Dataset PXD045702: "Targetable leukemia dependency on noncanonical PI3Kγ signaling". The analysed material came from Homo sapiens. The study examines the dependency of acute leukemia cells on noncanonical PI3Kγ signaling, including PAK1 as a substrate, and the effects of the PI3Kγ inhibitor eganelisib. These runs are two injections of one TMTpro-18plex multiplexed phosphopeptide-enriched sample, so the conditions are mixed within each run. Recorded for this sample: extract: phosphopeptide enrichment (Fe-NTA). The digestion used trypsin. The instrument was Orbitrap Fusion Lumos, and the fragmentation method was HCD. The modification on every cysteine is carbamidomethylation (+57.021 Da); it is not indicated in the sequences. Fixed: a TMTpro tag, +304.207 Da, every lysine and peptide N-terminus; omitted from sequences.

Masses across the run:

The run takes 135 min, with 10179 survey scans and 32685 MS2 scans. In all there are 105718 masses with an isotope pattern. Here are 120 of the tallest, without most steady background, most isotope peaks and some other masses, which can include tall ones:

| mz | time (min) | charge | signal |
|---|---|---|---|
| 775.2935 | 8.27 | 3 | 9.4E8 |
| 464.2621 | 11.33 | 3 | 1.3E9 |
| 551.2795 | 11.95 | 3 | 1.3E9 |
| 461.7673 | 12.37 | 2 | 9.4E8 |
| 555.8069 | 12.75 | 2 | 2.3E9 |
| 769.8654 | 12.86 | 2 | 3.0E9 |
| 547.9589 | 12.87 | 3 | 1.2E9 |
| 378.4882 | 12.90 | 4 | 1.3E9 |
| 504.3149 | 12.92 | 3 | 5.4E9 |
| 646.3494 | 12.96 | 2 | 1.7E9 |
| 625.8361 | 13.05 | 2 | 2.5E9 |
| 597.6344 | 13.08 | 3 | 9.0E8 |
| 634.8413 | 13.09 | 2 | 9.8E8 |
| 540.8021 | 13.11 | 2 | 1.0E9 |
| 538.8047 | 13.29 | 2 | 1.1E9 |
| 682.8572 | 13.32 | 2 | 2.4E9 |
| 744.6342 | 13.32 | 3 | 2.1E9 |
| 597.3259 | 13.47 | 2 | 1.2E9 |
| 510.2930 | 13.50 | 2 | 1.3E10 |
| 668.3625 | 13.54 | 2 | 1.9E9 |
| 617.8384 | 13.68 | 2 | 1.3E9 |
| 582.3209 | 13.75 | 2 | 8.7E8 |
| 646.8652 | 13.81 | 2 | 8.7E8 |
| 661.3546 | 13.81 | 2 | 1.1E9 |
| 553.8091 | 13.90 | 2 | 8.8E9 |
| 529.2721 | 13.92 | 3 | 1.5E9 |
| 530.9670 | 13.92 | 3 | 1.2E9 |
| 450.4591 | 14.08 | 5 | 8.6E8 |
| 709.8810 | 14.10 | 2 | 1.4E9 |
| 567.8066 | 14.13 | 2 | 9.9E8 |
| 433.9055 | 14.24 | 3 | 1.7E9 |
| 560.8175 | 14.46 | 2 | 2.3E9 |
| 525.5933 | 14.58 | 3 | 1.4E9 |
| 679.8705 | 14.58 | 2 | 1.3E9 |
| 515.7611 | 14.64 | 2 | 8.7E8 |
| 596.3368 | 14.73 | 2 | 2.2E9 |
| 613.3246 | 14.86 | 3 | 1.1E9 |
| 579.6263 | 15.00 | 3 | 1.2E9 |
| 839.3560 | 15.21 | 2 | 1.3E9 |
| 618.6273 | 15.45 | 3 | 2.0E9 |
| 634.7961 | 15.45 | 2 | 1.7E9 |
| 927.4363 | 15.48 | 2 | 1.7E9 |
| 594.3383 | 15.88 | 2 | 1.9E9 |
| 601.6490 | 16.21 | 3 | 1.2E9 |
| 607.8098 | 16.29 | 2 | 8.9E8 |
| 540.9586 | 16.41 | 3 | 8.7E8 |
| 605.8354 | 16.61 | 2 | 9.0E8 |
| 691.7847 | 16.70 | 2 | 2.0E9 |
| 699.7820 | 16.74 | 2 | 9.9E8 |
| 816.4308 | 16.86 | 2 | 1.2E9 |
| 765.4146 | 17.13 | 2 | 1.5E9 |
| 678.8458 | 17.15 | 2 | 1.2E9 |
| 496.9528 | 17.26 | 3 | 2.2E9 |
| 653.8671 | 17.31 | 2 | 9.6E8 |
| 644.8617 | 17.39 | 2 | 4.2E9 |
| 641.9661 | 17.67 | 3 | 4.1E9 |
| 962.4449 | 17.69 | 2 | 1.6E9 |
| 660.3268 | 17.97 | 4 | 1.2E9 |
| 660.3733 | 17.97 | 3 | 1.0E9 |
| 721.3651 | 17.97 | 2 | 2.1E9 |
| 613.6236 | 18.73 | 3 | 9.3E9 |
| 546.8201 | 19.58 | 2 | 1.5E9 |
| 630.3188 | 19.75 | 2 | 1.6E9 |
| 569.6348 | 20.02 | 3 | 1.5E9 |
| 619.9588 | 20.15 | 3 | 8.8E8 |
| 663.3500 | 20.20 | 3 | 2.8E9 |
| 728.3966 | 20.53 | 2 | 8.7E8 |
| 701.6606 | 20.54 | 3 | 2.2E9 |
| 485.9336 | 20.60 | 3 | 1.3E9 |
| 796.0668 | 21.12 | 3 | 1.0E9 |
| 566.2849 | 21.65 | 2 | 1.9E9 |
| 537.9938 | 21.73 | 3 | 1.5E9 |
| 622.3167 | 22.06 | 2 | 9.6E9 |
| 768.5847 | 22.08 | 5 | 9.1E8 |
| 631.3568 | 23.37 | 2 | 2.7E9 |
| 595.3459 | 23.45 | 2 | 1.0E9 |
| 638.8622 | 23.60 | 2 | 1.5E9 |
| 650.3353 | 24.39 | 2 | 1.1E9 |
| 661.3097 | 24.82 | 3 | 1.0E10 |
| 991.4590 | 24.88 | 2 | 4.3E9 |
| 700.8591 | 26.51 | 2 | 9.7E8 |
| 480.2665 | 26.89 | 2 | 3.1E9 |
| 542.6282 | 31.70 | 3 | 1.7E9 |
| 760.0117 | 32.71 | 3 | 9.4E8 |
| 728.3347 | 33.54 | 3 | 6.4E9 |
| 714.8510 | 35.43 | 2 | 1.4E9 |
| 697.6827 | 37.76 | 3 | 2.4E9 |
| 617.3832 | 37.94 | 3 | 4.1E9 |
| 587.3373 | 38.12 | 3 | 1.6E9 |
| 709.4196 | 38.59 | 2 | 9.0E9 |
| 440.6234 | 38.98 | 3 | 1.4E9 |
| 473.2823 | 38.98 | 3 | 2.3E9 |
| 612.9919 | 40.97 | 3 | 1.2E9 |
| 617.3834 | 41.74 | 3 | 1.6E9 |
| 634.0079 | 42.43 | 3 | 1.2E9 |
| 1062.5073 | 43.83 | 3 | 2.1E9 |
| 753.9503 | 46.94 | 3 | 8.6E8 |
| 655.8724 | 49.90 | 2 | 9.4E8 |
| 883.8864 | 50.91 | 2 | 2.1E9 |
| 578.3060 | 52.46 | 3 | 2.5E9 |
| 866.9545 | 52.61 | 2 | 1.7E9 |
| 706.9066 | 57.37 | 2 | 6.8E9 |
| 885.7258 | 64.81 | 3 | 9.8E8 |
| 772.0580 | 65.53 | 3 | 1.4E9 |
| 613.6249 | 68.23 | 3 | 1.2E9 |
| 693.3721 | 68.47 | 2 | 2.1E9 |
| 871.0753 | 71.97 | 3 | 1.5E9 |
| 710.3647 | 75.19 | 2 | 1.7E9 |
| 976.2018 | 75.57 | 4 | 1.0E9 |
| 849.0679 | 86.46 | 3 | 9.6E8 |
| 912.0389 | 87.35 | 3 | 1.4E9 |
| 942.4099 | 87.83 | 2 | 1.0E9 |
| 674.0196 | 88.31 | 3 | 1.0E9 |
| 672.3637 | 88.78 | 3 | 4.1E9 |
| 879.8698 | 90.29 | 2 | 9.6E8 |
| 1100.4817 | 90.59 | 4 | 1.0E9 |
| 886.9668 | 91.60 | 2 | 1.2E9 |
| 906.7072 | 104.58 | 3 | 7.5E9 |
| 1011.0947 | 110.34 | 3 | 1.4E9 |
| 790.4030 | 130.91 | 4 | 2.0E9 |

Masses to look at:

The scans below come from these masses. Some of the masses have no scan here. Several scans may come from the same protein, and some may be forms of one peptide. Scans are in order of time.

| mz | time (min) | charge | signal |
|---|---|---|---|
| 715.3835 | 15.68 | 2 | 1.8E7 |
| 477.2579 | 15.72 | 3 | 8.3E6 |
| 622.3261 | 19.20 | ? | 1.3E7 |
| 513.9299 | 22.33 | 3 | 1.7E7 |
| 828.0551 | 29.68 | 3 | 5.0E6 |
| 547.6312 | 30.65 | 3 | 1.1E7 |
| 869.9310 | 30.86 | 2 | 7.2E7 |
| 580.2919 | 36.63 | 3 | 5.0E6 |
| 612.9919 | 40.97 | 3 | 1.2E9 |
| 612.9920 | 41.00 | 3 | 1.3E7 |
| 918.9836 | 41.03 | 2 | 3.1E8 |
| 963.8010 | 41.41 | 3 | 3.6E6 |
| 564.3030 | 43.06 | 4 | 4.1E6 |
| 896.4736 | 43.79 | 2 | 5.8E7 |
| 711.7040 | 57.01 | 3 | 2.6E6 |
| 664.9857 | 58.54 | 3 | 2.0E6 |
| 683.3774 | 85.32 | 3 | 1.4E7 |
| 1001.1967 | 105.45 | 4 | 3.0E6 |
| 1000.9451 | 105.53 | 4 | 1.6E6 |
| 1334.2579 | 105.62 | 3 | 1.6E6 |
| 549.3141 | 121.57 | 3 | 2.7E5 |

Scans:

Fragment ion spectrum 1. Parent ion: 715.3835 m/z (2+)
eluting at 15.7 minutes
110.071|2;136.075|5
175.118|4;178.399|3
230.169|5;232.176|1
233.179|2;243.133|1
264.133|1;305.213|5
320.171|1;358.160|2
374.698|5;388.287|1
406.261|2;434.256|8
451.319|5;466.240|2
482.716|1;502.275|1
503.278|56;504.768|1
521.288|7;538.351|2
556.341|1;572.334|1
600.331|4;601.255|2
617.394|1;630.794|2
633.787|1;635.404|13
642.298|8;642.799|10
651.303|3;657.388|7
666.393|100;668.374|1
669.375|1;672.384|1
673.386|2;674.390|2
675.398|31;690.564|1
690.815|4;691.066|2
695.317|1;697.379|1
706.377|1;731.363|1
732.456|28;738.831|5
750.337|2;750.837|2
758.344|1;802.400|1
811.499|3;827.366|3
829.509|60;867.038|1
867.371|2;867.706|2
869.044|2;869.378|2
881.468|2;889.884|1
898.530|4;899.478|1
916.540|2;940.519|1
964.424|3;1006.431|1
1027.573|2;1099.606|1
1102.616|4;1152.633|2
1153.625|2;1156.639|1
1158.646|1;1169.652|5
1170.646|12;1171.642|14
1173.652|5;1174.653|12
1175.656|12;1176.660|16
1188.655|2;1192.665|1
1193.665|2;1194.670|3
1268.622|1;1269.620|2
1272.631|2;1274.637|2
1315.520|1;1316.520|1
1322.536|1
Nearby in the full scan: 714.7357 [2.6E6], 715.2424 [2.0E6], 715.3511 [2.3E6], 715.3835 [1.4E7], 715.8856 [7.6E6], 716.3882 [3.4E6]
Peptide call: ES(+79.97)PPPSK - high
Protein: Leupaxin (LPXN, O60711)
Annotated peaks:
y1: 451.319
y2: 538.351
y3: 635.404
y4: 732.456
y5: 829.509
b1: 434.256
b2: 601.255
y3-H2O: 617.394
y5-H2O: 811.499
y6-H3PO4: 898.530
b2-H3PO4: 503.278
b3-H3PO4: 600.331
b4-H3PO4: 697.379
b6-H3PO4: 881.468
a1: 406.261
prec-H3PO4++: 666.393
prec-H2O++: 706.377
whole tag: 305.213

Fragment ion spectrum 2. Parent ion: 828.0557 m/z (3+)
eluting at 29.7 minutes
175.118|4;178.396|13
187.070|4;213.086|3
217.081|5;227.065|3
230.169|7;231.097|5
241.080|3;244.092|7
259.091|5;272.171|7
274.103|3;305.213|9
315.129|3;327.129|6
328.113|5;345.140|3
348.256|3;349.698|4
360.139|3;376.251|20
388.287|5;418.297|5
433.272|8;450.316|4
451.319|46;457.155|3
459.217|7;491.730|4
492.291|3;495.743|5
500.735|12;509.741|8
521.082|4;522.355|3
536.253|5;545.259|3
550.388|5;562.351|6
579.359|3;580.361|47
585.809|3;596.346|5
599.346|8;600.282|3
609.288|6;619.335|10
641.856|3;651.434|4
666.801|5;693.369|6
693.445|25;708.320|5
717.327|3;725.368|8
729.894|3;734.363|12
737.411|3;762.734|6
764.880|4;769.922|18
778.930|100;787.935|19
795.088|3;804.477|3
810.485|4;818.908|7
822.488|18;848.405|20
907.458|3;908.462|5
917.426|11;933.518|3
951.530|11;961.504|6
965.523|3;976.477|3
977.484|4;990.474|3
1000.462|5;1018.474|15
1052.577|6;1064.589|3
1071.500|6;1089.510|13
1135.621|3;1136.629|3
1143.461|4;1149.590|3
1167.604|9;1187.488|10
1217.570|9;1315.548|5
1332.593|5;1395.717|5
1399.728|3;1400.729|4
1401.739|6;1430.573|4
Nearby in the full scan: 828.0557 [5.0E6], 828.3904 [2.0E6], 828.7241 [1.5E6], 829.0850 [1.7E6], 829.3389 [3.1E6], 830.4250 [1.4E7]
Peptide call: QGEDNS(+79.97)TAQDTEELEK - high
Protein: Protein LYRIC (MTDH, Q86UE4)
Annotated peaks:
y1: 451.319
y2: 580.361
y3: 693.445
y4: 822.488
y5: 951.530
y6: 1052.577
y7: 1167.604
b1: 433.272
b3: 619.335
b4: 734.363
b5: 848.405
b8: 1187.488
b9: 1315.548
b10: 1430.573
y2-H2O: 562.351
y4-H2O: 804.477
y5-H2O: 933.518
y7-H2O: 1149.590
y10-H2O++: 725.368
b6-H3PO4: 917.426
b7-H3PO4: 1018.474
b8-H3PO4: 1089.510
b9-H3PO4: 1217.570
b10-H3PO4: 1332.593
internal AQD: 315.129
internal QDT-H2O: 327.129
internal QDT: 345.140
internal TEE: 360.139
whole tag: 305.213

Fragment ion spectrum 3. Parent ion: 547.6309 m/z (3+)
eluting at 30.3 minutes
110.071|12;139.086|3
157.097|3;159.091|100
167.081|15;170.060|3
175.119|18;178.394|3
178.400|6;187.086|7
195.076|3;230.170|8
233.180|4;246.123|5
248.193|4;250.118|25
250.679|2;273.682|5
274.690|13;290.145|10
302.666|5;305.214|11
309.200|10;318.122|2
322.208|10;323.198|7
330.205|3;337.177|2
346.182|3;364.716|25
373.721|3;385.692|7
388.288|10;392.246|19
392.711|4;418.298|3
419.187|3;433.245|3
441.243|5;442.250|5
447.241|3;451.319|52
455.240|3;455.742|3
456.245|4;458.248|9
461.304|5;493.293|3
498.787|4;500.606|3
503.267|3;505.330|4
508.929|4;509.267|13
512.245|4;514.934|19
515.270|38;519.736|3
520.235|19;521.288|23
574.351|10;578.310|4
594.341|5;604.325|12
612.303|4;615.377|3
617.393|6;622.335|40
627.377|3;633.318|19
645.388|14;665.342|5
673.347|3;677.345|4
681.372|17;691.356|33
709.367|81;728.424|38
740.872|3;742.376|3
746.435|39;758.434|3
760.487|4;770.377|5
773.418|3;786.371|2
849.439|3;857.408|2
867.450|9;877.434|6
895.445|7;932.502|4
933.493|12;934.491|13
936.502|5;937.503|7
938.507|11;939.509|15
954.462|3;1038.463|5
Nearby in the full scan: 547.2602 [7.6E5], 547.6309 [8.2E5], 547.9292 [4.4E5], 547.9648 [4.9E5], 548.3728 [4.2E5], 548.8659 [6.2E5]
Peptide call: SETSWES(-18.01)PK - fairly high
Protein: Protein LYRIC (MTDH, Q86UE4)
Annotated peaks:
y1: 451.319
y2++: 274.690
y3: 617.393
y3++: 309.200
y4: 746.435
y4++: 373.721
b1: 392.246
b2: 521.288
b3: 622.335
b4: 709.367
b5: 895.445
y4-H2O: 728.424
y4-H2O++: 364.716
y5-NH3++: 458.248
b3-H2O: 604.325
b4-H2O: 691.356
b5-H2O: 877.434
a2: 493.293
a3: 594.341
a4: 681.372
a5: 867.450
internal S(-18.01)P-CO: 139.086
internal S(-18.01)P: 167.081
immonium W: 159.091
whole tag: 305.214

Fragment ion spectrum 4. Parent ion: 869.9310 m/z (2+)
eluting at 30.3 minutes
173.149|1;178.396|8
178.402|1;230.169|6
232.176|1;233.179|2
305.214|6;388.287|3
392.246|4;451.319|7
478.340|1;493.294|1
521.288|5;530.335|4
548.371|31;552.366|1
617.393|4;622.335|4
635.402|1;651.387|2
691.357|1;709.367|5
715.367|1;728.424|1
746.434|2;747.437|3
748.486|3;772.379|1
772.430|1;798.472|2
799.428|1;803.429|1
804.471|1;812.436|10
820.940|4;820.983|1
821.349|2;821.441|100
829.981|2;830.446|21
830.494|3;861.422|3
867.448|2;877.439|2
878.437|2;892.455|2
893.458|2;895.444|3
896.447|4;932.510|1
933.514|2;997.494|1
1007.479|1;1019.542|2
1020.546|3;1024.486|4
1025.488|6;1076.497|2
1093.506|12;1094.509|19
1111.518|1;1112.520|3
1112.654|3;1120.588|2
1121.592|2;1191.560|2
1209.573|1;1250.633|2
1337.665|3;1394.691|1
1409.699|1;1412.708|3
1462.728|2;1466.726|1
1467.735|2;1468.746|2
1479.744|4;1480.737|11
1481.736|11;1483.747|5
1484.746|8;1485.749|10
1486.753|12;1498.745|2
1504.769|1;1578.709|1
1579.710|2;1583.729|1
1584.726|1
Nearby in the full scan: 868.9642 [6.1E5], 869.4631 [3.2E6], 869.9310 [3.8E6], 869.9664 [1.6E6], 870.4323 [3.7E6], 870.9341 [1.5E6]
Relative to scan 3, the neutral mass is about 97.98 Da heavier. The peaks in common include that scan's b1, b2, b3, b4, b5 and y1. Shifted by that mass: scan 3's y3 to 715.367.
Peptide call: SETSWES(+79.97)PK - high
Protein: Protein LYRIC (MTDH, Q86UE4)
Annotated peaks:
y1: 451.319
y2: 548.371
y3: 715.367
b1: 392.246
b2: 521.288
b3: 622.335
b4: 709.367
b5: 895.444
b6: 1024.486
y3-H3PO4: 617.393
y4-H3PO4: 746.434
y5-H3PO4: 932.510
y6-H3PO4: 1019.542
y7-H3PO4: 1120.588
b4-H2O: 691.357
b5-H2O: 877.439
b7-H3PO4: 1093.506
a2: 493.294
a5: 867.448
prec-H3PO4++: 820.940
prec-NH3++: 861.422
whole tag: 305.214
b5-H2O isotope: 878.437

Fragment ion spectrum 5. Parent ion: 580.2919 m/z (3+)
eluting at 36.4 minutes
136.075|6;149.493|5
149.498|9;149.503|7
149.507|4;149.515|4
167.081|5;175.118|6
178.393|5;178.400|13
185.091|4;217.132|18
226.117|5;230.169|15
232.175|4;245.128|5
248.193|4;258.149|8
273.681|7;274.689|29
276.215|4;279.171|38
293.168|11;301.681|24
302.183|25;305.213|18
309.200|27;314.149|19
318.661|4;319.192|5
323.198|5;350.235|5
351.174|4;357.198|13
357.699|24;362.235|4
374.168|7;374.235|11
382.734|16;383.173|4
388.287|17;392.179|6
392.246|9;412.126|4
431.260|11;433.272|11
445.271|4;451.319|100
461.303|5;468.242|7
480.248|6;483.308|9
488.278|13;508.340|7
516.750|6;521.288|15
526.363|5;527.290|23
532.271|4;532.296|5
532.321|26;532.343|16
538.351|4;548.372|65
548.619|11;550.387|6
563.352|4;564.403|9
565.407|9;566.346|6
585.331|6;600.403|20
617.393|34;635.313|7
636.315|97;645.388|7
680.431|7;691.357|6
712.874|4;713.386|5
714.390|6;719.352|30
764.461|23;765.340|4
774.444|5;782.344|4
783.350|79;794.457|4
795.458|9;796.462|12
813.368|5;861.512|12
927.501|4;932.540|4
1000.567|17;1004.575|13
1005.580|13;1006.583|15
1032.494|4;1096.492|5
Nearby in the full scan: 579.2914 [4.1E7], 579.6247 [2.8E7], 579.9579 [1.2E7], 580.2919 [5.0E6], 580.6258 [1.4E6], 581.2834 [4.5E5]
The same neutral mass as scan 4, at another charge, but 6 min later. Shared peaks include that scan's b1, b2, y1 and y2.
Peptide call: SETSWES(+79.97)PK - fairly high
Protein: Protein LYRIC (MTDH, Q86UE4)
Annotated peaks:
y1: 451.319
y2: 548.372
y2++: 274.689
b1: 392.246
b2: 521.288
y3-H3PO4: 617.393
y3-H3PO4++: 309.200
b4-H2O: 691.357
whole tag: 305.213

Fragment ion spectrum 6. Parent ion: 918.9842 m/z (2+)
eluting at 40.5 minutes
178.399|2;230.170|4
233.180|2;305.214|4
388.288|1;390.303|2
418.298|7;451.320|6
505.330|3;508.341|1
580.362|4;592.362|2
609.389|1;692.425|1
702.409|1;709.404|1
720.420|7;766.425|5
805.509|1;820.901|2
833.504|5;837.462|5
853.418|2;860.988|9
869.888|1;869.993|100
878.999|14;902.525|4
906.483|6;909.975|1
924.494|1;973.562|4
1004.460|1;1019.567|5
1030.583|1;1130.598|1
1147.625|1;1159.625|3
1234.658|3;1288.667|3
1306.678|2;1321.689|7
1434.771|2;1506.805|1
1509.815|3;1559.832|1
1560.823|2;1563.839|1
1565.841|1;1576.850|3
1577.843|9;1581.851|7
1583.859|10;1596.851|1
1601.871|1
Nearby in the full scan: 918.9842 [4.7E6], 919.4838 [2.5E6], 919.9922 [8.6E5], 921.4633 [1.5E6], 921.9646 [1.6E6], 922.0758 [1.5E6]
Peptide call: LSSQIS(+79.97)AGEEK - high
Protein: Protein LYRIC (MTDH, Q86UE4)
Annotated peaks:
y1: 451.320
y2: 580.362
y3: 709.404
y4: 766.425
y5: 837.462
y6: 1004.460
b1: 418.298
b2: 505.330
b3: 592.362
b4: 720.420
b5: 833.504
y6-H3PO4: 906.483
y7-H3PO4: 1019.567
y8-H3PO4: 1147.625
y9-H3PO4: 1234.658
y10-H3PO4: 1321.689
b4-H2O: 702.409
b6-H3PO4: 902.525
b7-H3PO4: 973.562
b8-H3PO4: 1030.583
b9-H3PO4: 1159.625
b10-H3PO4: 1288.667
a1: 390.303
a4: 692.425
a5: 805.509
prec-H3PO4++: 869.993
prec-H2O++: 909.975
whole tag: 305.214

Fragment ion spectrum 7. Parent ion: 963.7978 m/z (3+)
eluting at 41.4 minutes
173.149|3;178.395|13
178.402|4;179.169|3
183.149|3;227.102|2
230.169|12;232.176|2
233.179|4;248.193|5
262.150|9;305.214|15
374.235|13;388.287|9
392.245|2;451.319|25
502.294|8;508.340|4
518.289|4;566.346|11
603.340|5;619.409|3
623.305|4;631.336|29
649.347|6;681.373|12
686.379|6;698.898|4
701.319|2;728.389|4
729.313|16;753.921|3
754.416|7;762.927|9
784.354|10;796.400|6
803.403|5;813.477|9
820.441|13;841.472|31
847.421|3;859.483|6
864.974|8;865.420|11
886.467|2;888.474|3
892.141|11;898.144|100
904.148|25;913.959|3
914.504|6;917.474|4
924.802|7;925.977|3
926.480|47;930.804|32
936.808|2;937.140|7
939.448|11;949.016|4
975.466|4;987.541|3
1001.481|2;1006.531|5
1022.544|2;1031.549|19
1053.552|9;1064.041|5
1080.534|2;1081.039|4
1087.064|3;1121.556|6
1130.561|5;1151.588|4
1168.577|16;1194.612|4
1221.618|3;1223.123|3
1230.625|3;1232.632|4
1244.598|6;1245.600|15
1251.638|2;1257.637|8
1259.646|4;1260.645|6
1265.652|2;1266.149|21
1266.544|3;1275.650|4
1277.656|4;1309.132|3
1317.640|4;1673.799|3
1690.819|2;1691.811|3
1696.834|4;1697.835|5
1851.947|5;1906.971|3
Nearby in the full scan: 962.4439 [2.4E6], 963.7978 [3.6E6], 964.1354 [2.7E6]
Peptide call: S(+79.97)QEPIPDDQKVS(+79.97)DDDK at M+1 - high
Protein: Protein LYRIC (MTDH, Q86UE4)
Annotated peaks:
y1: 451.319
y2: 566.346
y3: 681.373
y4: 796.400
y11++: 975.466
y13++: 1080.534
b3: 729.313
b5: 939.448
b8: 1266.544
b10++: 913.959
y5-H3PO4: 865.420
y7-H3PO4++: 698.898
y8-H3PO4++: 762.927
y8-NH3++: 803.403
y9-H3PO4++: 820.441
y11-H3PO4: 1851.947
y11-H3PO4++: 926.480
y13-H3PO4++: 1031.549
b2-H3PO4: 502.294
b3-H3PO4: 631.336
b4-H3PO4: 728.389
b5-H3PO4: 841.472
b7-H3PO4: 1053.552
b8-H3PO4: 1168.577
b10-H3PO4++: 864.974
b11-H3PO4++: 914.504
a3: 701.319
prec-H3PO4+++: 930.804
internal EP: 227.102
internal PDDQK: 888.474
internal PDDQKV: 987.541
whole tag: 305.214
y13++ isotope: 1081.039

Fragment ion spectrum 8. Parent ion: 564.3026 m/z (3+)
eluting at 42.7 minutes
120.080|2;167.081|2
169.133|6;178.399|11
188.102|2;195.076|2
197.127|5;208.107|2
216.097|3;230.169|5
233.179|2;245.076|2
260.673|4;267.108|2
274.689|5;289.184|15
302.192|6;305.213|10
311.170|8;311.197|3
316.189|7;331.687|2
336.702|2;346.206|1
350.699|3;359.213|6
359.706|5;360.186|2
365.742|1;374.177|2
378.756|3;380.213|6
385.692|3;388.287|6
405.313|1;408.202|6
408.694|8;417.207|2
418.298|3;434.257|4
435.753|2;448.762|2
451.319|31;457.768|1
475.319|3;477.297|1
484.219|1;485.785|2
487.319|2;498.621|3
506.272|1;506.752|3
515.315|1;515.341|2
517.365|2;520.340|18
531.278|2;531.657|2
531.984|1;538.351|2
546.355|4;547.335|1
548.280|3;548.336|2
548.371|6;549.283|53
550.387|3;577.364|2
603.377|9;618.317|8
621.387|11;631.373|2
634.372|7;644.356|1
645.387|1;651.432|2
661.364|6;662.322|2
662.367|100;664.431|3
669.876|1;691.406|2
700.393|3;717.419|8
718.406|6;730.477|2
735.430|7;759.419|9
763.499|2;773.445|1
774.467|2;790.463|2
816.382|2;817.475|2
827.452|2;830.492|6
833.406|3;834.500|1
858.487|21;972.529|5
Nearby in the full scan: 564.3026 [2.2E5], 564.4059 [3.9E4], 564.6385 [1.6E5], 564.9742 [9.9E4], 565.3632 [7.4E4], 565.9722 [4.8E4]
Peptide call: EDLPVNTS(+79.97)K - high
Protein: Protein LYRIC (MTDH, Q86UE4)
Annotated peaks:
y1: 451.319
y2: 618.317
y3++: 360.186
y4: 833.406
y4++: 417.207
b1: 434.257
b2: 549.283
b3: 662.367
b4: 759.419
b5: 858.487
b6: 972.529
y2-H3PO4: 520.340
y2-H3PO4++: 260.673
y3-H3PO4: 621.387
y3-H3PO4++: 311.197
y4-H3PO4: 735.430
y4-NH3: 816.382
y4-H2O++: 408.202
y4-NH3++: 408.694
y5-H3PO4: 834.500
y6-NH3++: 506.752
b2-H2O: 531.278
b3-H2O: 644.356
a3: 634.372
a5: 830.492
internal PV-CO: 169.133
internal NT-CO: 188.102
internal PV: 197.127
internal NT: 216.097
internal PVN: 311.170
whole tag: 305.213

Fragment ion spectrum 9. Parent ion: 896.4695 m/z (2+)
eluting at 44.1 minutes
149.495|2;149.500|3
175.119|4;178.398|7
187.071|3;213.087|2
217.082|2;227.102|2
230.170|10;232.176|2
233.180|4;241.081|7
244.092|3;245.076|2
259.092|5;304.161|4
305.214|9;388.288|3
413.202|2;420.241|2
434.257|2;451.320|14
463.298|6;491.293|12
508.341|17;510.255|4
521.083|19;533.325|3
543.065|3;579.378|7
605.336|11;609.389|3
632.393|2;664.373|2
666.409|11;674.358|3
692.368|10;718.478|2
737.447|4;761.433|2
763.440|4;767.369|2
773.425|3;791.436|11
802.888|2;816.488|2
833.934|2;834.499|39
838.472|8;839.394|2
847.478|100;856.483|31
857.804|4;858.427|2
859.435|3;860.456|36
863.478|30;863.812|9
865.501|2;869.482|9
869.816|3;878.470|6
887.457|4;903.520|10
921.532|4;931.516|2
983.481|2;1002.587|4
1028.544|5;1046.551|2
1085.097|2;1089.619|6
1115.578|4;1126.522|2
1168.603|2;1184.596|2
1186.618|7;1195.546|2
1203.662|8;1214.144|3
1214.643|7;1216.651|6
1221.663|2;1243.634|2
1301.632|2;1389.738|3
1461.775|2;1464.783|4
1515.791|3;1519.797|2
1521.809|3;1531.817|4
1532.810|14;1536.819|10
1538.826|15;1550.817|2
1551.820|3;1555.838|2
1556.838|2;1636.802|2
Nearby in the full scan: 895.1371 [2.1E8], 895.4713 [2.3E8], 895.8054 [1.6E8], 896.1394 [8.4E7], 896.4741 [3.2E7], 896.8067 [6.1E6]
Peptide call: WNSVS(+79.97)PASAGK - high
Protein: Protein LYRIC (MTDH, Q86UE4)
Annotated peaks:
y1: 451.320
y2: 508.341
y3: 579.378
y4: 666.409
y5: 737.447
y6: 834.499
y10: 1301.632
b1: 491.293
b2: 605.336
b3: 692.368
b4: 791.436
b7: 1126.522
y6-H2O: 816.488
y7-H3PO4: 903.520
y7-H2O: 983.481
y8-H3PO4: 1002.587
y9-H3PO4: 1089.619
y10-H3PO4: 1203.662
b3-H2O: 674.358
b4-H2O: 773.425
b5-H3PO4: 860.456
b7-H3PO4: 1028.544
b8-H3PO4: 1115.578
b8-H2O: 1195.546
b9-H3PO4: 1186.618
b10-H3PO4: 1243.634
a1: 463.298
a3: 664.373
a4: 763.440
prec-H3PO4++: 847.478
prec-H2O++: 887.457
whole tag: 305.214

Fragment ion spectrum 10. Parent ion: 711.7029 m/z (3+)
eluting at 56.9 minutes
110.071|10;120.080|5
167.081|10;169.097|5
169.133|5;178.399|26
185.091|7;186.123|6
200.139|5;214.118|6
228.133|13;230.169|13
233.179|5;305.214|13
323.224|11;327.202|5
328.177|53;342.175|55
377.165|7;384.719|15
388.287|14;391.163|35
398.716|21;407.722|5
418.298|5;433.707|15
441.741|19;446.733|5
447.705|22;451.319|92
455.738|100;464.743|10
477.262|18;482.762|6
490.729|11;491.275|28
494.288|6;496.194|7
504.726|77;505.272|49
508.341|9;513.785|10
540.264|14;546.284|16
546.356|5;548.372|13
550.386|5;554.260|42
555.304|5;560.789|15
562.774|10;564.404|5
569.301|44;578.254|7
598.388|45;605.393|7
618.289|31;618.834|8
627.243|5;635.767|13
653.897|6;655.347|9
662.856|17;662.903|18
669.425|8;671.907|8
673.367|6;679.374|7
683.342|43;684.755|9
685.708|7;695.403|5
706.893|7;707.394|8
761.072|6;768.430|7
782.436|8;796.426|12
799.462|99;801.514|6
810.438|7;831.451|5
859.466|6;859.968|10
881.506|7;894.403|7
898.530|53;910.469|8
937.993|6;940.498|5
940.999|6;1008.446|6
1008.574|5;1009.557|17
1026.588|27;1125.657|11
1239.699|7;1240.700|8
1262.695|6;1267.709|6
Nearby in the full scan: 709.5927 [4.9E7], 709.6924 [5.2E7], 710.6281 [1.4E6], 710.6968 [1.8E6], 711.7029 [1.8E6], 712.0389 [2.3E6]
Peptide call: GDS(+79.97)HLNVQVSNFK - high
Protein: Protein LYRIC (MTDH, Q86UE4)
Annotated peaks:
y1: 451.319
y2: 598.388
y4: 799.462
y5: 898.530
y6: 1026.588
y7: 1125.657
y8: 1239.699
b2: 477.262
b4++: 391.163
b5: 894.403
b5++: 447.705
b6: 1008.446
b6++: 504.726
b7++: 554.260
b8++: 618.289
y3-NH3: 695.403
y4-NH3: 782.436
y5-NH3: 881.506
y6-H2O: 1008.574
b3-H3PO4: 546.284
b4-H3PO4: 683.342
b4-H3PO4++: 342.175
b5-H3PO4: 796.426
b5-H3PO4++: 398.716
b6-H3PO4: 910.469
b6-H3PO4++: 455.738
b7-H3PO4++: 505.272
b8-H3PO4++: 569.301
b9-H3PO4++: 618.834
internal NV-CO: 186.123
internal LN-CO: 200.139
internal NV: 214.118
internal LN: 228.133
internal LNV: 327.202
immonium H: 110.071
immonium F: 120.080
whole tag: 305.214
y8 isotope: 1240.700

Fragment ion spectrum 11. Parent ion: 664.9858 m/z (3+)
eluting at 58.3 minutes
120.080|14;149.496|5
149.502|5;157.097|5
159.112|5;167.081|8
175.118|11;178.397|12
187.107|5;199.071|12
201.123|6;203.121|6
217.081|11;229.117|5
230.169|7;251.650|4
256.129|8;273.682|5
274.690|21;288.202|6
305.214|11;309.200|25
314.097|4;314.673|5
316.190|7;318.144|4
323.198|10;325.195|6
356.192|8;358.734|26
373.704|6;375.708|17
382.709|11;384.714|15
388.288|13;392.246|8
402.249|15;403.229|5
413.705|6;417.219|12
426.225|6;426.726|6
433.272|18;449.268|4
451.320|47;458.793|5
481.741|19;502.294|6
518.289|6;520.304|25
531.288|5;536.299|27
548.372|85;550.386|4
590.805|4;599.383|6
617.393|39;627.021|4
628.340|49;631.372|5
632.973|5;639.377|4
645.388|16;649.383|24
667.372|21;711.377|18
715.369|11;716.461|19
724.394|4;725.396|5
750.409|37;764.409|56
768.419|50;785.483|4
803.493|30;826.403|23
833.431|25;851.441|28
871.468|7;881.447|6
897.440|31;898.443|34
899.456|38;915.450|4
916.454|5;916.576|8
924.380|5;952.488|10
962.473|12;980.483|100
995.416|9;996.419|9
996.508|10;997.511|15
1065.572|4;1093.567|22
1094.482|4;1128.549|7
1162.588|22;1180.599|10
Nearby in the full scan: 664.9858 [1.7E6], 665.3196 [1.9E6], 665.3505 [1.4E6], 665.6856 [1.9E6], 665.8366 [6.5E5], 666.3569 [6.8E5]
Peptide call: QSFTMVADT(+79.97)PENLR - high
Protein: LIM and SH3 domain protein 1 (LASP1, Q14847)
Annotated peaks:
y1: 175.118
y2: 288.202
y3: 402.249
y4: 531.288
y5: 628.340
y5++: 314.673
y7: 924.380
y8: 995.416
y9: 1094.482
b1: 433.272
b2: 520.304
b3: 667.372
b4: 768.419
b5: 899.456
y6-H3PO4: 711.377
y6-H3PO4++: 356.192
y7-H3PO4: 826.403
y7-H3PO4++: 413.705
y8-H3PO4: 897.440
y9-H3PO4: 996.508
b2-H2O: 502.294
b4-H2O: 750.409
b5-H2O: 881.447
a3: 639.377
a5: 871.468
immonium F: 120.080
whole tag: 305.214
y8-H3PO4 isotope: 898.443
y8 isotope: 996.419

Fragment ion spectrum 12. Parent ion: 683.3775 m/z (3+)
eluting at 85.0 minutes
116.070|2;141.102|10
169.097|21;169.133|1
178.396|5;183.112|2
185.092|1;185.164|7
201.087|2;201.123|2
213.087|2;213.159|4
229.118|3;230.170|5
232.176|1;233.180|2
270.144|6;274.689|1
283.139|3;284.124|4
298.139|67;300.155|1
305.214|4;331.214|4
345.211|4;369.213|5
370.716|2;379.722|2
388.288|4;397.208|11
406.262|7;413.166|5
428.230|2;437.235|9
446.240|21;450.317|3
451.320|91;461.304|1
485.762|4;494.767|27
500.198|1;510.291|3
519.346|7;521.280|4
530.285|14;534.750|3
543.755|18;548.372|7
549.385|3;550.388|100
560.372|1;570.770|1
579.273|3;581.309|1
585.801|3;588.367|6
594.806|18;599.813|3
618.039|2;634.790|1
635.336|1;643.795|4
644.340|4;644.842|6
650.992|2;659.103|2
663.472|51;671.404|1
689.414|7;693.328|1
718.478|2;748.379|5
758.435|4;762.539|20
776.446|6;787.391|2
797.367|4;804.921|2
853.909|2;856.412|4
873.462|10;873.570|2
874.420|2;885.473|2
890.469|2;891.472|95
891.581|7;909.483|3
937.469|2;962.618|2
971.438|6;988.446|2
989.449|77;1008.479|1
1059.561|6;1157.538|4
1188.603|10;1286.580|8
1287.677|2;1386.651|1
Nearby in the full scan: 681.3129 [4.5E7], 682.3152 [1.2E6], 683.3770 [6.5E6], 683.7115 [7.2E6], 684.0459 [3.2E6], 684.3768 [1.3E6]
Peptide call: TIS(+79.97)TSDPAEVLVK - fairly high
Protein: Protein LYRIC (MTDH, Q86UE4)
Annotated peaks:
y1: 451.320
y2: 550.388
y3: 663.472
y4: 762.539
y5: 891.581
y6: 962.618
b1: 406.262
b2: 519.346
b4: 787.391
b5: 874.420
b6: 989.449
b8: 1157.538
b9: 1286.580
y5-H2O: 873.570
b3-H3PO4: 588.367
b4-H3PO4: 689.414
b5-H3PO4: 776.446
b5-H2O: 856.412
b6-H3PO4: 891.472
b6-H2O: 971.438
b8-H3PO4: 1059.561
b9-H3PO4: 1188.603
b10-H3PO4: 1287.677
internal PA-CO: 141.102
internal PA: 169.097
internal DP-CO: 185.092
internal VL-CO: 185.164
internal AE: 201.087
internal EV-CO: 201.123
internal DP: 213.087
internal VL: 213.159
internal EV: 229.118
internal DPA: 284.124
internal PAE: 298.139
internal AEV: 300.155
internal PAEV: 397.208
internal DPAE: 413.166
internal PAEVL: 510.291
whole tag: 305.214

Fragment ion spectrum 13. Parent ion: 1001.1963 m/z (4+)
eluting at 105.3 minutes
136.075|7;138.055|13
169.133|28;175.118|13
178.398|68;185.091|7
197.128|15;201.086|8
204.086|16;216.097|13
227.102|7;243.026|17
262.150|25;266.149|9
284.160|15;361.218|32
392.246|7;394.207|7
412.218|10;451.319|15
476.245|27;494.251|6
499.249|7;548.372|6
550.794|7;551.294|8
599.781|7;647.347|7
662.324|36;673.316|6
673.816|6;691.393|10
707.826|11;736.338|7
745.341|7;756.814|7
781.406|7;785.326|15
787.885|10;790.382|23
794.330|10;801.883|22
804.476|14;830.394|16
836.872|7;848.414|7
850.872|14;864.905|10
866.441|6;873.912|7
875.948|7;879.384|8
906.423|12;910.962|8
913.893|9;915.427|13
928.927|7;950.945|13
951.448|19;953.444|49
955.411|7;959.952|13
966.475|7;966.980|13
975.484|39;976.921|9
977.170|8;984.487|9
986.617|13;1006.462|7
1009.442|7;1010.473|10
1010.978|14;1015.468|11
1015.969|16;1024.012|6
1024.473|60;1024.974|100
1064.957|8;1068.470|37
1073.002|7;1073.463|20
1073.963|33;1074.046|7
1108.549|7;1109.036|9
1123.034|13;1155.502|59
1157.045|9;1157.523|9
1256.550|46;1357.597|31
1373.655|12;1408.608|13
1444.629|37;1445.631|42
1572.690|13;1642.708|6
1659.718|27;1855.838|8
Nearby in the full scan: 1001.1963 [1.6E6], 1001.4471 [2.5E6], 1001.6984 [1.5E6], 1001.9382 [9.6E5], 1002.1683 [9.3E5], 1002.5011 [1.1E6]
Peptide call: SWS(+79.97)DRS(+79.97)IFSGIGSTAEPVSQSTTSDYQWDVSR at M+1 - medium or S(+79.97)WSDRS(+79.97)IFSGIGSTAEPVSQSTTSDYQWDVSR at M+1 - very low
Protein: Protein LYRIC (MTDH, Q86UE4)
Annotated peaks (top candidate):
y1: 175.118
y2: 262.150
y3: 361.218
y4: 476.245
y5: 662.324
y6: 790.382
y7: 953.444
y8: 1068.470
y9: 1155.502
y10: 1256.550
y11: 1357.597
y12: 1444.629
y13: 1572.690
y14: 1659.718
y16: 1855.838
b1: 392.246
b10++: 794.330
b11++: 850.872
b12++: 879.384
b16++: 1073.463
y14-NH3: 1642.708
b3-H3PO4: 647.347
b7-H3PO4++: 599.781
b8-H3PO4++: 673.316
b9-H2O++: 756.814
b10-H3PO4++: 745.341
b10-H2O++: 785.326
b11-H3PO4++: 801.883
b12-H3PO4++: 830.394
b13-H3PO4++: 873.912
b13-H2O++: 913.893
b15-H3PO4++: 959.952
b16-H3PO4++: 1024.473
b16-NH3++: 1064.957
b17-H3PO4++: 1073.002
internal PV-CO: 169.133
internal PV: 197.128
internal AE: 201.086
internal SQ: 216.097
internal EP: 227.102
internal PVS-H2O: 266.149
internal PVS: 284.160
internal PVSQ: 412.218
internal PVSQS: 499.249
immonium Y: 136.075
b8-H3PO4++ isotope: 673.816
b16-H3PO4++ isotope: 1024.974
b16++ isotope: 1073.963
y12 isotope: 1445.631

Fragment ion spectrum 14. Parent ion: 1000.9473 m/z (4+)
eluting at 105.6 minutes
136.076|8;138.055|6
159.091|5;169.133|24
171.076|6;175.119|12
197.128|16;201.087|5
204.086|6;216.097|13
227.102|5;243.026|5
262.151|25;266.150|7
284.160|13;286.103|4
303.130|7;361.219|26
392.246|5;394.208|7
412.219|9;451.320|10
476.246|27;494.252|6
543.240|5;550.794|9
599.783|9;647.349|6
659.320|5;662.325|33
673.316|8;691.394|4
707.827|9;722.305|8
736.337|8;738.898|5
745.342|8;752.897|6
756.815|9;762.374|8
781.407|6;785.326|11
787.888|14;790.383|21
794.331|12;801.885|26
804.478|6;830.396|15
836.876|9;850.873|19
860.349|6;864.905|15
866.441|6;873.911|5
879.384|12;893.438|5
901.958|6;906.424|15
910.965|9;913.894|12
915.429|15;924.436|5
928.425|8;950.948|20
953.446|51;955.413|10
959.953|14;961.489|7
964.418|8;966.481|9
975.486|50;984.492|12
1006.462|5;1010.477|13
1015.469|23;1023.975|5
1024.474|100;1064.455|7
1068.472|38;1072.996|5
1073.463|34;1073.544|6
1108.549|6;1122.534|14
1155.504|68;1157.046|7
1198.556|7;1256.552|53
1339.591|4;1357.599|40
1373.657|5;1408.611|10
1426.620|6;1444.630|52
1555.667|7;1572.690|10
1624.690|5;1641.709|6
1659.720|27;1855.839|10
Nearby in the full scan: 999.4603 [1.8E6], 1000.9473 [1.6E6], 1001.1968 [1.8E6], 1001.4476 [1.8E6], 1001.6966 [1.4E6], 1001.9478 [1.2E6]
Peptide call: SWS(+79.97)DRS(+79.97)IFSGIGSTAEPVSQSTTSDYQWDVSR - fairly high or S(+79.97)WSDRS(+79.97)IFSGIGSTAEPVSQSTTSDYQWDVSR - very low
Protein: Protein LYRIC (MTDH, Q86UE4)
Annotated peaks (top candidate):
y1: 175.119
y2: 262.151
y3: 361.219
y4: 476.246
y5: 662.325
y6: 790.383
y7: 953.446
y8: 1068.472
y9: 1155.504
y10: 1256.552
y11: 1357.599
y12: 1444.630
y13: 1572.690
y14: 1659.720
y16: 1855.839
y16++: 928.425
b1: 392.246
b4: 860.349
b8++: 722.305
b10++: 794.331
b11++: 850.873
b12++: 879.384
b16++: 1073.463
y11-H2O: 1339.591
y12-H2O: 1426.620
y13-NH3: 1555.667
y14-H2O: 1641.709
b3-H3PO4: 647.349
b4-H3PO4: 762.374
b6-H3PO4++: 543.240
b7-H3PO4: 1198.556
b7-H3PO4++: 599.783
b8-H3PO4++: 673.316
b9-H2O++: 756.815
b10-H3PO4++: 745.342
b10-H2O++: 785.326
b11-H3PO4++: 801.885
b12-H3PO4++: 830.396
b13-H3PO4++: 873.911
b13-H2O++: 913.894
b14-H3PO4++: 924.436
b14-H2O++: 964.418
b15-H3PO4++: 959.953
b16-H3PO4++: 1024.474
b16-H2O++: 1064.455
b17-H3PO4++: 1072.996
b18-H3PO4++: 1122.534
internal PV-CO: 169.133
internal PV: 197.128
internal AE: 201.087
internal SQ: 216.097
internal EP: 227.102
internal PVS-H2O: 266.150
internal PVS: 284.160
internal SQS: 303.130
internal PVSQ: 412.219
immonium Y: 136.076
immonium W: 159.091

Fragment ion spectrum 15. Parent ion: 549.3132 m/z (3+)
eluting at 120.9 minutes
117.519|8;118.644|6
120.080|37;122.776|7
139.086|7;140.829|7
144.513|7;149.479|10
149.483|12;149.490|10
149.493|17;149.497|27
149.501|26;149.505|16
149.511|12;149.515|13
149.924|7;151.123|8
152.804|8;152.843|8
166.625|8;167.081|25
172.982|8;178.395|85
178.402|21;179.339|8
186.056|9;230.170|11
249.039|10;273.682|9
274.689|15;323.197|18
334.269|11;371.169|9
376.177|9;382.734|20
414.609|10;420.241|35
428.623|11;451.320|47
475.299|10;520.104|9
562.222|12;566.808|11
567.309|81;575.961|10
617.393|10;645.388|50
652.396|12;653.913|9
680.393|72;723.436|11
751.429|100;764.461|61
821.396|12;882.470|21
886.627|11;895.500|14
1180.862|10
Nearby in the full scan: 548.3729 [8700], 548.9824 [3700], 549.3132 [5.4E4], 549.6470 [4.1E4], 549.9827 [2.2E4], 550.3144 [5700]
Peptide call: DFLAMFS(-18.01)PK - fairly high
Protein: Leupaxin (LPXN, O60711)
Annotated peaks:
y1: 451.320
y2++: 274.689
y3: 617.393
y4: 764.461
y4++: 382.734
y5: 895.500
b1: 420.241
b2: 567.309
b3: 680.393
b4: 751.429
b5: 882.470
a3: 652.396
a4: 723.436
internal S(-18.01)P-CO: 139.086
internal S(-18.01)P: 167.081
immonium F: 120.080

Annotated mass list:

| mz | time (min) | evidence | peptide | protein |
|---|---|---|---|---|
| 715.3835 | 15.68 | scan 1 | ES(+79.97)PPPSK | LPXN |
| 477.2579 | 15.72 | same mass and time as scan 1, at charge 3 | ES(+79.97)PPPSK | LPXN |
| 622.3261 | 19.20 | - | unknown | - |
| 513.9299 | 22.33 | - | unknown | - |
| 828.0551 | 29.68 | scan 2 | QGEDNS(+79.97)TAQDTEELEK | MTDH |
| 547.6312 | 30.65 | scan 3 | SETSWES(-18.01)PK | MTDH |
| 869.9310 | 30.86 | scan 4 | SETSWES(+79.97)PK | MTDH |
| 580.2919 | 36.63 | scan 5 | SETSWES(+79.97)PK | MTDH |
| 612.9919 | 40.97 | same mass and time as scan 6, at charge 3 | LSSQIS(+79.97)AGEEK | MTDH |
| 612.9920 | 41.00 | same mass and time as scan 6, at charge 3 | LSSQIS(+79.97)AGEEK | MTDH |
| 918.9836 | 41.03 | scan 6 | LSSQIS(+79.97)AGEEK | MTDH |
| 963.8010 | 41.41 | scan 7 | S(+79.97)QEPIPDDQKVS(+79.97)DDDK at M+1 | MTDH |
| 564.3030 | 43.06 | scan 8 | EDLPVNTS(+79.97)K | MTDH |
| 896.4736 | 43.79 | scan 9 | WNSVS(+79.97)PASAGK | MTDH |
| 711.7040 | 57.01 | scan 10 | GDS(+79.97)HLNVQVSNFK | MTDH |
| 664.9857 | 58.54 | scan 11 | QSFTMVADT(+79.97)PENLR | LASP1 |
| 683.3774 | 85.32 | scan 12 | TIS(+79.97)TSDPAEVLVK | MTDH |
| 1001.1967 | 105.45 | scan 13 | SWS(+79.97)DRS(+79.97)IFSGIGSTAEPVSQSTTSDYQWDVSR at M+1 (site uncertain) | MTDH |
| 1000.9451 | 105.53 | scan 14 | SWS(+79.97)DRS(+79.97)IFSGIGSTAEPVSQSTTSDYQWDVSR (site uncertain) | MTDH |
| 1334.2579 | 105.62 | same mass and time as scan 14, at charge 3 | SWS(+79.97)DRS(+79.97)IFSGIGSTAEPVSQSTTSDYQWDVSR (site uncertain) | MTDH |
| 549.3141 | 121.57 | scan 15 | DFLAMFS(-18.01)PK | LPXN |

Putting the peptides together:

- Scans 1 and 15: 2 peptides of Leupaxin (LPXN, O60711). These scans cover residues 80-86 and 261-269 of its 386 residues.
- Scans 2, 3, 4, 5, 6, 7, 8, 9, 10, 12, 13 and 14: 9 peptides of Protein LYRIC (MTDH, Q86UE4). These scans cover residues 249-261, 293-314, 339-370, 415-430, 452-467, 471-479, 492-504 and 562-570 of its 582 residues.